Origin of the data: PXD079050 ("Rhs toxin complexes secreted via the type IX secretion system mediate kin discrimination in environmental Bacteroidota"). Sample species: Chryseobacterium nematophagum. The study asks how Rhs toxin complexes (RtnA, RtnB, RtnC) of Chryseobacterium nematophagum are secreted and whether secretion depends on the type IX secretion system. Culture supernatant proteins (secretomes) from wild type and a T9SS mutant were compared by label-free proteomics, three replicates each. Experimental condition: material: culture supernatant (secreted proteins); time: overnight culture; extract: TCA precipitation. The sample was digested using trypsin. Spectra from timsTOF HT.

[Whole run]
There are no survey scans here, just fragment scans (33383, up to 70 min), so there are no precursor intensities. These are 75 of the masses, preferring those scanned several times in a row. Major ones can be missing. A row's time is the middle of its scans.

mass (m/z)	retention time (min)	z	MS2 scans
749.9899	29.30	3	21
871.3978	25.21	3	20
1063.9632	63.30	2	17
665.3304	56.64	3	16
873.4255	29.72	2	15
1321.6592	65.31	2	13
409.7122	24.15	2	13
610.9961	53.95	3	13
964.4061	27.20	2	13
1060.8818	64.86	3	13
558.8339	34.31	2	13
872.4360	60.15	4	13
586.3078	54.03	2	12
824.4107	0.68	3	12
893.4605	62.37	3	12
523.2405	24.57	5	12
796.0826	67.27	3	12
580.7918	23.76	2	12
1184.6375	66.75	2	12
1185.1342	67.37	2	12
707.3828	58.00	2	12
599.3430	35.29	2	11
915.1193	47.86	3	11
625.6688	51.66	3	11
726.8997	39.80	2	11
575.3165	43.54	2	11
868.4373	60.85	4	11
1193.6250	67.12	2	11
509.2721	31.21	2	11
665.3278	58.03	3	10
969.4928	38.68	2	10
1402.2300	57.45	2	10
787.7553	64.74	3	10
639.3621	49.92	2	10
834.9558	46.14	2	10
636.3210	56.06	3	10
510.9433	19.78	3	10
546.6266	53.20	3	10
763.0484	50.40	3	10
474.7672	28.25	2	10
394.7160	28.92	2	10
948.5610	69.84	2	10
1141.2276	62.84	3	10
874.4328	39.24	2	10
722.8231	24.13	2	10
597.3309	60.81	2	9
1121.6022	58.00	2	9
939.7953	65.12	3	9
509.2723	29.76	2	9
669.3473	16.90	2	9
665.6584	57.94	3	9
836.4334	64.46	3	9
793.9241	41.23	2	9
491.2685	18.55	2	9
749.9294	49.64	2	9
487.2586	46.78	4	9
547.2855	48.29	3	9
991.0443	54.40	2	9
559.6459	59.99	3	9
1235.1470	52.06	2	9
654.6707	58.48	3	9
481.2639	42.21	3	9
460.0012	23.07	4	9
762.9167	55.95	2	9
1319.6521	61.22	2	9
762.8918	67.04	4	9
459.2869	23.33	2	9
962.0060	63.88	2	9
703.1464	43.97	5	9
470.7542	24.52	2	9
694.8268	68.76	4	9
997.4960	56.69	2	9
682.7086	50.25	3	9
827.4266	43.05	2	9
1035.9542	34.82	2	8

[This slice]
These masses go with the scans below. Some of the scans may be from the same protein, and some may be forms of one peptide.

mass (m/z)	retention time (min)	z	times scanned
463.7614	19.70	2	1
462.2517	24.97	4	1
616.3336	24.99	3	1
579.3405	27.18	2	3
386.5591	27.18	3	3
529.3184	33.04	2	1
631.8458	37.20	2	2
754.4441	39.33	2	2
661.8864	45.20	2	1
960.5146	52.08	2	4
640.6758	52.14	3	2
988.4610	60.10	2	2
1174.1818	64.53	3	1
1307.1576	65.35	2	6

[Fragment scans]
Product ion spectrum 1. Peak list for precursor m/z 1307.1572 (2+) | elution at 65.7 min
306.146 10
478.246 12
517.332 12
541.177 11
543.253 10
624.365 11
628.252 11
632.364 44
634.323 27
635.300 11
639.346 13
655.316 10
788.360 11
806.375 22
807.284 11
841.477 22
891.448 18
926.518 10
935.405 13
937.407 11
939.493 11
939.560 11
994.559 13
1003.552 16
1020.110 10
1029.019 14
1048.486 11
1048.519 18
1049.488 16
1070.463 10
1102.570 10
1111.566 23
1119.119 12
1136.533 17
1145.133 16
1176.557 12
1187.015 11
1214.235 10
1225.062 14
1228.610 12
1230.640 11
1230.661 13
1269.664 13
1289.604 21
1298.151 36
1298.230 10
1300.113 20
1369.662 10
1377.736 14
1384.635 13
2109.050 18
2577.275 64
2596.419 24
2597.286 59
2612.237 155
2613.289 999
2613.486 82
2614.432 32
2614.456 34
Peptide call: SAFSLQGDELSTFNLLEEDGTIVK
Probability: 0.90
Assignments:
ion	m/z
p	2613.289
y6	632.364
p-H2O++	1298.151
b6	634.323
b8	806.375
y12	1377.736
y11	1230.661
b9	935.405
y5	517.332
b10	1048.486
b8-H2O	788.360
b3	306.146
y20-NH3++	1102.570

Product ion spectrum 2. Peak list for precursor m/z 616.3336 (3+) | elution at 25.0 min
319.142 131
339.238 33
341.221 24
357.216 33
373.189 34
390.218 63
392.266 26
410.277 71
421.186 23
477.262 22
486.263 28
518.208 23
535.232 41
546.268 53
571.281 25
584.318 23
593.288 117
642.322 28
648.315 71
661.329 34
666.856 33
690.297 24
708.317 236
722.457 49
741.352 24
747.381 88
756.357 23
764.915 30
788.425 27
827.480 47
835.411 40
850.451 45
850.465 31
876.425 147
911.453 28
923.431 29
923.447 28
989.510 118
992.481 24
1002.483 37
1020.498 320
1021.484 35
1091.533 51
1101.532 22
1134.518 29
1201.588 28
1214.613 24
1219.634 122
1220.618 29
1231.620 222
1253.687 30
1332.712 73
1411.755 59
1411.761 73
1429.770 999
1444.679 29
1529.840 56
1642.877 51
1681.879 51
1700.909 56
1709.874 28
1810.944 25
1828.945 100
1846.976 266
Peptide call: FGNVPLKAPSKN(+0.98)GSTGGSK
Probability: 0.99
Assignments:
ion	m/z
y15	1429.770
y11	1020.498
p	1846.976
y8	708.317
b3	319.142
y13	1219.634
y7	593.288
y14	1332.712
internal PLKA	410.277
y15-H2O	1411.755
y12++	546.268
y18-H2O	1681.879
y12	1091.533
y17	1642.877
b8	827.480
y18++	850.451
y11-H2O	1002.483
internal PLK	339.238
y14++	666.856
y16++	764.915
y10	923.447
y8-H2O	690.297

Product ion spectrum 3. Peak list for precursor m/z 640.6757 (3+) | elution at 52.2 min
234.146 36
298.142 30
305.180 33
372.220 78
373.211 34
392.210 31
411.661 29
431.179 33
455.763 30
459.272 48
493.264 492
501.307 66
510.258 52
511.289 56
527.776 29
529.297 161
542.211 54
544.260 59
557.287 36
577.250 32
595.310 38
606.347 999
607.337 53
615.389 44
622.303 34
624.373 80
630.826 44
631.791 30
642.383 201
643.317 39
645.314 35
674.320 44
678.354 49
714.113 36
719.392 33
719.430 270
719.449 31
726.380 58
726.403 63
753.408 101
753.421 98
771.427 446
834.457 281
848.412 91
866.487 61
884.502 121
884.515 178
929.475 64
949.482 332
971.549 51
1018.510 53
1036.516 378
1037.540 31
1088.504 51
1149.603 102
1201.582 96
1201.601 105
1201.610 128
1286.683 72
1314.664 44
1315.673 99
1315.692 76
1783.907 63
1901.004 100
Peptide call: GKETIIELSDDILTSASK
Probability: 0.99
Assignments:
ion	m/z
y6	606.347
y5	493.264
b7	771.427
y10	1036.516
y9	949.482
y8	834.457
y7	719.430
b6	642.383
b8	884.515
b5	529.297
b11	1201.601
y11	1149.603
b7-H2O	753.421
b6-H2O	624.373
a12	1286.683
a5	501.307
b8-H2O	866.487
b5-H2O	511.289
y10-H2O	1018.510
y10-NH3++	510.258
b9	971.549
b12	1314.664
y12-H2O++	630.826
y2	234.146
internal LTSA	373.211
internal LSDD	431.179
y3	305.180
y4	392.210
b3-NH3	298.142

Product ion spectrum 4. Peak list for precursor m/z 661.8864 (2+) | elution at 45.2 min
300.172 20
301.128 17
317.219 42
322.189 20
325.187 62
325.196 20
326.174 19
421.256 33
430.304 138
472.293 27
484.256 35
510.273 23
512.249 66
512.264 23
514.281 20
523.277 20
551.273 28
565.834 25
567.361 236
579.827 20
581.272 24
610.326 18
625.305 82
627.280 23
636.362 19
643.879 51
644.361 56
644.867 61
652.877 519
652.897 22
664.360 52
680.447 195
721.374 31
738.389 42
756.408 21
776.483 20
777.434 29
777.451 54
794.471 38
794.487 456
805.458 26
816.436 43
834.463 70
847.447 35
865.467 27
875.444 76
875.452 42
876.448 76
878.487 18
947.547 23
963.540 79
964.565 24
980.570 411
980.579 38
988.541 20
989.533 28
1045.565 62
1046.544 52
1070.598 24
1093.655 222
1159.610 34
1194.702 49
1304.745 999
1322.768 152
Peptide call: QTLWNLHLGIK
Probability: 0.99
Assignments:
ion	m/z
p-H2O++	652.877
y7	794.487
y8	980.570
y5	567.361
y9	1093.655
y6	680.447
p	1322.768
y4	430.304
b5-H2O	625.305
y8-NH3	963.540
b4-NH3	512.249
b9-H2O	1045.565
b3-H2O	325.187
b9-NH3	1046.544
y10	1194.702
y3	317.219
b7-H2O	875.452
b6-H2O	738.389
internal LHLG	421.256
internal WNLH	551.273
b6	756.408
internal LW	300.172
b10-H2O++	579.827
b8-H2O	988.541
b3-NH3	326.174
internal WN	301.128

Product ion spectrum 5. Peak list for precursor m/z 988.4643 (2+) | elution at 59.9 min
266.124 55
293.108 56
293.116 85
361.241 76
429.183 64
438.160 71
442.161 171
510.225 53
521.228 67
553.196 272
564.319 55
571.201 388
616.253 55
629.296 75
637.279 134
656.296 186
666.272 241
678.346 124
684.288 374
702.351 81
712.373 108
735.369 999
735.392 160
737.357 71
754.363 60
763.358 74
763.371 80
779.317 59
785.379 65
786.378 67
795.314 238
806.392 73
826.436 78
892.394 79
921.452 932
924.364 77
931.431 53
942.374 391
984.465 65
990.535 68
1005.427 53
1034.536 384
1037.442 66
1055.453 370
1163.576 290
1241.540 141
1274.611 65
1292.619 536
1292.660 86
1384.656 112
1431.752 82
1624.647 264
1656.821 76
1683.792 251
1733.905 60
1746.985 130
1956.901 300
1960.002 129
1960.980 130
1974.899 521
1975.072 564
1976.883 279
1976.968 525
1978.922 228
Peptide call: EYYDIEELWGDAMITK
Probability: 0.99
Assignments:
ion	m/z
y7	735.369
y8	921.452
y11	1292.619
b7	942.374
b4	571.201
y9	1034.536
b5	684.288
b8	1055.453
y10	1163.576
b4-H2O	553.196
y14	1683.792
b5-H2O	666.272
b6-H2O	795.314
a5	656.296
internal YYD	442.161
b9	1241.540
y6	678.346
b2	293.116
b7-H2O	924.364
y3	361.241
b3-H2O	438.160
internal YDIE	521.228
b8-H2O	1037.442
y11-H2O	1274.611

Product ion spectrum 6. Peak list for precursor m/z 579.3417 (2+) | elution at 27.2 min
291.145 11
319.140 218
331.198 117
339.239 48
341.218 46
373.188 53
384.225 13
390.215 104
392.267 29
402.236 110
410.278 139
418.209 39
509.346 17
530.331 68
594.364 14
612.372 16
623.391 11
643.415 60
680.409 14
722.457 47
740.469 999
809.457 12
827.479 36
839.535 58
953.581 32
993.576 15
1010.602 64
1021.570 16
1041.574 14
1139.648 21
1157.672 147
Compared with scan 2, the neutral mass is about 689.31 Da lighter. The peaks in common include scan 2's b3 and b8. Shifted by that mass: that scan's y13 to 530.331 (y5 here), y14 to 643.415 (y6 here), y15 to 740.469 (y7 here), y17 to 953.581 (y9 here).
Peptide call: FGNVPLKAPSK
Probability: 0.99
Assignments:
ion	m/z
y7	740.469
b3	319.140
p	1157.672
internal PLKA	410.278
y3	331.198
y4	402.236
a4	390.215
y5	530.331
y10	1010.602
y6	643.415
y8	839.535
internal PLK	339.239
y7-H2O	722.457
b4	418.209
b8	827.479
y9	953.581
y10-NH3	993.576
internal PLKAPS	594.364
y4-H2O	384.225
a3	291.145

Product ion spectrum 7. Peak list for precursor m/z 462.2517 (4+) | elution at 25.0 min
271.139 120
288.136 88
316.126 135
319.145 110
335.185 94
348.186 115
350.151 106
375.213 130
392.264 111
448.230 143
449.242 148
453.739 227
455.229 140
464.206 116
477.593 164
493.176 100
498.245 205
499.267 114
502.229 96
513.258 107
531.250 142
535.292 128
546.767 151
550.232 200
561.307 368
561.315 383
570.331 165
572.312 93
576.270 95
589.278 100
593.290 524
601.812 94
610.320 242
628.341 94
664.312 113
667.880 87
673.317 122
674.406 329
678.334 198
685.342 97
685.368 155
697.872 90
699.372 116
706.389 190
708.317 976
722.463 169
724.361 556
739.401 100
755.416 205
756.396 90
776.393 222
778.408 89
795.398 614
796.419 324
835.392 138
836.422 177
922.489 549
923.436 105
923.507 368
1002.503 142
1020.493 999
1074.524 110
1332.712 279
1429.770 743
Peptide call: FGNVPLKAPSKNGSTGGSK
Probability: 0.90
Assignments:
ion	m/z
y7	593.290
b5-NH3	498.245
y16-H2O++	755.416
y15-NH3++	706.389
b11++	570.331
y5	449.242
y11-NH3	1002.503
b14++	699.372
y4	348.186
b3	319.145
b7-NH3	739.401
y7-NH3	576.270
b6	628.341
b16++	778.408

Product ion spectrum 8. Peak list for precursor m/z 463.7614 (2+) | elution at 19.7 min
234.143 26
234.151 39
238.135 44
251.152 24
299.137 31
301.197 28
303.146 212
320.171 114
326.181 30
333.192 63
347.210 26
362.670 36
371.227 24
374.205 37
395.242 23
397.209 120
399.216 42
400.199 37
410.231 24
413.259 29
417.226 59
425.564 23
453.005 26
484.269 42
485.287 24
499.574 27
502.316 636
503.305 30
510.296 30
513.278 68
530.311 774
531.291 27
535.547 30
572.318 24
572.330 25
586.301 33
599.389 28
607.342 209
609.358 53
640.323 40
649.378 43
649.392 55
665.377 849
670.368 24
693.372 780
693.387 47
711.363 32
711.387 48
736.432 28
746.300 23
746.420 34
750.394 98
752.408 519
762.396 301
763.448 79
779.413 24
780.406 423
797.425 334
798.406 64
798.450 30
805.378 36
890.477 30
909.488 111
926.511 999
Peptide call: YRPIYSK
Probability: 0.99
Assignments:
ion	m/z
p	926.511
a5	665.377
b5	693.372
b4	530.311
a4	502.316
a6	752.408
b6	780.406
b6-H2O	762.396
b2-NH3	303.146
y5	607.342
y3	397.209
b2	320.171
y6	763.448
b4-NH3	513.278
b3	417.226
b3-H2O	399.216
b3-NH3	400.199
y6-NH3	746.420
y4	510.296
y2	234.143

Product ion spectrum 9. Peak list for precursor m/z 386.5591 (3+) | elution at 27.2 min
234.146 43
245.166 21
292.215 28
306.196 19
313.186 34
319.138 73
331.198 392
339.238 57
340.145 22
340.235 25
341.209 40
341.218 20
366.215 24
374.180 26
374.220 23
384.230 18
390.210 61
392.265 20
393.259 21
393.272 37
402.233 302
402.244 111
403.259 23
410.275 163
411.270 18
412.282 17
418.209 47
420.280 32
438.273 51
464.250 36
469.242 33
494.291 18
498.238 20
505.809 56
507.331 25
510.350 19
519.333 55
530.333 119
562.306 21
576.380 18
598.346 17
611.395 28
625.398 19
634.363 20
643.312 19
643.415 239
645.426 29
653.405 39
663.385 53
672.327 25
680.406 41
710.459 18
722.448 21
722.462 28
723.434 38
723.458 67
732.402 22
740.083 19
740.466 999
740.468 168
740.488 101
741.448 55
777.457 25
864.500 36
The same neutral mass as scan 6, in a different charge state and at about the same time. Shared peaks include that scan's b3, b4, y3, y4, y5, y6 and y7.
Peptide call: FGNVPLKAPSK
Probability: 0.99
Assignments:
ion	m/z
y7	740.466
y3	331.198
y4	402.233
y6	643.415
internal PLKA	410.275
y5	530.333
b3	319.138
internal PLK	339.238
y10++	505.809
b4	418.209
y2	234.146
y7-NH3	723.434
y3-H2O	313.186
y7-H2O	722.462
internal PLKAP	507.331
b5-NH3	498.238
y6-H2O	625.398
y4-H2O	384.230
y8-H2O++	411.270

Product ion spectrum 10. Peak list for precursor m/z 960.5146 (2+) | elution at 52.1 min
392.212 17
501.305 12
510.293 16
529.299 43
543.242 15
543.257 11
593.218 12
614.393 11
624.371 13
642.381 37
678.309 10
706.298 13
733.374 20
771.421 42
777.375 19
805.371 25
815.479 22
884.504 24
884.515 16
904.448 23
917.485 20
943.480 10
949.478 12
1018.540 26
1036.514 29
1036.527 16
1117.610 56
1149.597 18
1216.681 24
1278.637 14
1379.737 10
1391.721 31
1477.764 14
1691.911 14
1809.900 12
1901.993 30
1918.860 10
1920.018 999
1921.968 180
Same neutral mass as scan 3, in a different charge state and at about the same time. The peaks in common include scan 3's b5, b6, b7, b8, y4, y9, y10 and y11.
Peptide call: GKETIIELSDDILTSASK
Probability: 0.90
Assignments:
ion	m/z
p	1920.018
b5	529.299
b7	771.421
b6	642.381
y13	1391.721
y10	1036.514
b8	884.504
y11	1149.597
y4	392.212
y12	1278.637
b6-H2O	624.371
y9	949.478
a5	501.305
Likely co-fragmented peptide: IEGDQYVVTAINETLEK/2 at m/z 961.49, with b5 543.242, b6 706.298, y6 733.374, b7 805.371, y8 917.485, y9 1018.540, y10 1117.610, y11 1216.681, y12 1379.737

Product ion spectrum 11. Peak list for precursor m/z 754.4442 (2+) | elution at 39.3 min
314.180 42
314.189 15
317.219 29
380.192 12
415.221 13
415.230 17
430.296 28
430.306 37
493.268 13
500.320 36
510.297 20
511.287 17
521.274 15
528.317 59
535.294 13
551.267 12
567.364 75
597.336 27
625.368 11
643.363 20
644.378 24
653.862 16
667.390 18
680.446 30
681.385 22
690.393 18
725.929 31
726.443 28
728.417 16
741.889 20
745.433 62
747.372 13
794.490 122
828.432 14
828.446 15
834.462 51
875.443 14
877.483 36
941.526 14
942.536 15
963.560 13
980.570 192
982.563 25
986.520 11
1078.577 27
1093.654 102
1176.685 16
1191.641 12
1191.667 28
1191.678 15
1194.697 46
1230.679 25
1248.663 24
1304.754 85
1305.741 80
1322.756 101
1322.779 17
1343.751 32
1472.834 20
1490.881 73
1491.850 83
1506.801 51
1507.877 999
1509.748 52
Against scan 4, the neutral mass is about 185.12 Da heavier. Recurring here: scan 4's y3, y4, y5, y6, y7, y8, y9 and y10. Shifted by that mass: that scan's b6 to 941.526 (b8 here).
Peptide call: GKQTLWNLHLGIK
Probability: 0.99
Assignments:
ion	m/z
p	1507.877
y8	980.570
y7	794.490
y9	1093.654
y11	1322.756
y11-H2O	1304.754
y11-NH3	1305.741
y5	567.364
p-H2O++	745.433
b5	528.317
y10	1194.697
b3	314.180
y4	430.306
a5	500.320
b12-H2O	1343.751
y12++	725.929
y6	680.446
y3	317.219
b10	1191.667
b9	1078.577
b11-H2O	1230.679
b11	1248.663
b12++	681.385
b5-H2O	510.297
b5-NH3	511.287
b4	415.230
y10-H2O	1176.685
b8 isotope	942.536
b7	828.432
b8	941.526
y8-NH3	963.560

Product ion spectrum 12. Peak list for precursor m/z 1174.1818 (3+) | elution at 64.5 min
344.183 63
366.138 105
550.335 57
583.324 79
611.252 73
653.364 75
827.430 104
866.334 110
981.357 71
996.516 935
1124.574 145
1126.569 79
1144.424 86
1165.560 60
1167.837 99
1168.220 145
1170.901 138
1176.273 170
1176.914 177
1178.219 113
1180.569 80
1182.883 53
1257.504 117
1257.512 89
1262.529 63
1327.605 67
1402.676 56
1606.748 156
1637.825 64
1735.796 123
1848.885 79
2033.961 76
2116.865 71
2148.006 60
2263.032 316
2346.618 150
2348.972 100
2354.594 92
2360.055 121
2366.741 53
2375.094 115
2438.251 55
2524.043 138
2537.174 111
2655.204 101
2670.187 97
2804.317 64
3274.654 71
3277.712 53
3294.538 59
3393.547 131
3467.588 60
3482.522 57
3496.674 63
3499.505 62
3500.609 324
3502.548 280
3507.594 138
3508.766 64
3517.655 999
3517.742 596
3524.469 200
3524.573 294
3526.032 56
Peptide call: not identified
Part of the spectrum fits: ESFSNDWDYIDNGQIEGFDYQPGYEYVLR/3 at m/z 1173.85, with y4 550.335, b7 866.334, b8 981.357, y8 996.516, y9 1124.574, b9 1144.424, b10 1257.504, y13 1606.748, y14 1735.796, y15 1848.885, y17 2033.961, y18 2148.006, y19 2263.032

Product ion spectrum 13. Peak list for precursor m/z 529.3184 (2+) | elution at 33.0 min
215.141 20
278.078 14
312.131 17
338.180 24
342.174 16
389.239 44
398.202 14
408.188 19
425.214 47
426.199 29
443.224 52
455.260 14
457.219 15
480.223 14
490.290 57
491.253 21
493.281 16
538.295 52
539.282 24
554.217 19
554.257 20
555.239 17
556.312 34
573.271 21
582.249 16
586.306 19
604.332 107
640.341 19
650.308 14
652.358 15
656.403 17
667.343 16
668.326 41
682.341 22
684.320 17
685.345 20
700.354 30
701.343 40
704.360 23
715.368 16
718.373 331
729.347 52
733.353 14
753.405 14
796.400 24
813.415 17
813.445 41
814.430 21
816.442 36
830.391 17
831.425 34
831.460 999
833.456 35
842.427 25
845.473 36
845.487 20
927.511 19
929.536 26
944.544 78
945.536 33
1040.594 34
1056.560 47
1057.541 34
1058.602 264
Peptide call: LILNNTLEK
Probability: 0.99
Assignments:
ion	m/z
y7	831.460
y6	718.373
y5	604.332
y8	944.544
y4	490.290
internal LNNT	443.224
y3	389.239
y7-H2O	813.445
y6-NH3	701.343
y7-NH3	814.430
internal TL	215.141
y8-NH3	927.511
internal ILNN	455.260

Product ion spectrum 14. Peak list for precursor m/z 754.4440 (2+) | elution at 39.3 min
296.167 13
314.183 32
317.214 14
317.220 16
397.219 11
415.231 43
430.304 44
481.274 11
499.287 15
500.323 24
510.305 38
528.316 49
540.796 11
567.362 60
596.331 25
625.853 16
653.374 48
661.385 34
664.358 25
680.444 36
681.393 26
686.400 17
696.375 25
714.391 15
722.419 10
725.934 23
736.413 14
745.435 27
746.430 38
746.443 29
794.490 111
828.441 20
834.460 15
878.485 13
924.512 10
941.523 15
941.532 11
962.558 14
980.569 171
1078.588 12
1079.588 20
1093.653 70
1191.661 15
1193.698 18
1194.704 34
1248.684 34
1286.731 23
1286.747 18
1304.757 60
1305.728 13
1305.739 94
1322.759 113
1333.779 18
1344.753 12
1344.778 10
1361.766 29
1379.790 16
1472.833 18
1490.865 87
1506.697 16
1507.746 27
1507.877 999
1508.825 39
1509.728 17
Same precursor as scan 11 and at about the same time. The peaks in common include that scan's y5, y6, y7, y8, y9, y10, y11 and y12++.
Peptide call: GKQTLWNLHLGIK
Probability: 0.99
Assignments:
ion	m/z
p	1507.877
y8	980.569
y11	1322.759
y7	794.490
y9	1093.653
y11-H2O	1304.757
y5	567.362
b5	528.316
y11-NH3++	653.374
y4	430.304
b4	415.231
b5-H2O	510.305
y6	680.444
b11	1248.684
y10	1194.704
b3	314.183
b12	1361.766
p-H2O++	745.435
b12++	681.393
b10++	596.331
b6-H2O	696.375
a5	500.323
y12++	725.934
b7	828.441
a12	1333.779
a6	686.400
y3	317.220
b6	714.391
b10	1191.661
b8	941.523
y11-NH3	1305.728
b9	1078.588
b12-NH3	1344.753
b4-H2O	397.219

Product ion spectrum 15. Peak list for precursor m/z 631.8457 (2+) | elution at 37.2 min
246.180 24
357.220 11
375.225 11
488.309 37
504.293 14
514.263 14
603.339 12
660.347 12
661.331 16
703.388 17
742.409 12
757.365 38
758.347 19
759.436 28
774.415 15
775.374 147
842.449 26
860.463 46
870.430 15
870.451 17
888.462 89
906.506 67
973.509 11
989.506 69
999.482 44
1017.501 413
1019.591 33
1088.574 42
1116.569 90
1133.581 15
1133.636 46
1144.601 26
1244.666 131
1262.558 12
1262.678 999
Peptide call: ENIFRDIEVK
Probability: 0.99
Assignments:
ion	m/z
p	1262.678
b8	1017.501
b6	775.374
b9	1116.569
b7	888.462
a8	989.506
y7	906.506
y9	1133.636
a7	860.463
b8-H2O	999.482
a9	1088.574
b6-H2O	757.365
y4	488.309
y8	1019.591
y6	759.436
y2	246.180
b6-NH3	758.347
b7-H2O	870.451
internal RDIE	514.263
y5	603.339
b5	660.347
y6-NH3	742.409
y3	375.225

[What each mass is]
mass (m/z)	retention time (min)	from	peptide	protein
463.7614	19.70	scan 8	YRPIYSK	Uncharacterized protein (A0A3M7L8Y0)
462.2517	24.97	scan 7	FGNVPLKAPSKNGSTGGSK	Plasmid pRiA4b Orf3-like domain-containing protein (A0A3M7L9I8)
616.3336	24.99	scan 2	FGNVPLKAPSKN(+0.98)GSTGGSK	Plasmid pRiA4b Orf3-like domain-containing protein (A0A3M7L9I8)
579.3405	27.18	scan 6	FGNVPLKAPSK	Plasmid pRiA4b Orf3-like domain-containing protein (A0A3M7L9I8)
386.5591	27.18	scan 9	FGNVPLKAPSK	Plasmid pRiA4b Orf3-like domain-containing protein (A0A3M7L9I8)
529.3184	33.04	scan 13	LILNNTLEK	Uncharacterized protein (A0A3M7L8Y0)
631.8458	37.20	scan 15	ENIFRDIEVK	Plasmid pRiA4b Orf3-like domain-containing protein (A0A3M7L9I8)
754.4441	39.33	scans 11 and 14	GKQTLWNLHLGIK	Plasmid pRiA4b Orf3-like domain-containing protein (A0A3M7L9I8)
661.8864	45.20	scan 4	QTLWNLHLGIK	Plasmid pRiA4b Orf3-like domain-containing protein (A0A3M7L9I8)
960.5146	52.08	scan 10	GKETIIELSDDILTSASK	Uncharacterized protein (A0A3M7L8Y0)
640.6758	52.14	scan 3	GKETIIELSDDILTSASK	Uncharacterized protein (A0A3M7L8Y0)
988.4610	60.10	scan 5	EYYDIEELWGDAMITK	rsfS
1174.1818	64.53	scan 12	unknown	-
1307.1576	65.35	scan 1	SAFSLQGDELSTFNLLEEDGTIVK	Plasmid pRiA4b Orf3-like domain-containing protein (A0A3M7L9I8)

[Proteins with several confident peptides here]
- Scans 1, 2, 4, 6, 7, 9, 11, 14 and 15: 6 peptides of Plasmid pRiA4b Orf3-like domain-containing protein (D1632_07360, A0A3M7L9I8). These scans cover residues 13-59 and 126-144 of its 197 residues.
- Scans 3, 8, 10 and 13: 3 peptides of Uncharacterized protein (D1632_12735, A0A3M7L8Y0). These scans cover residues 28-36, 129-146 and 612-618 of its 635 residues.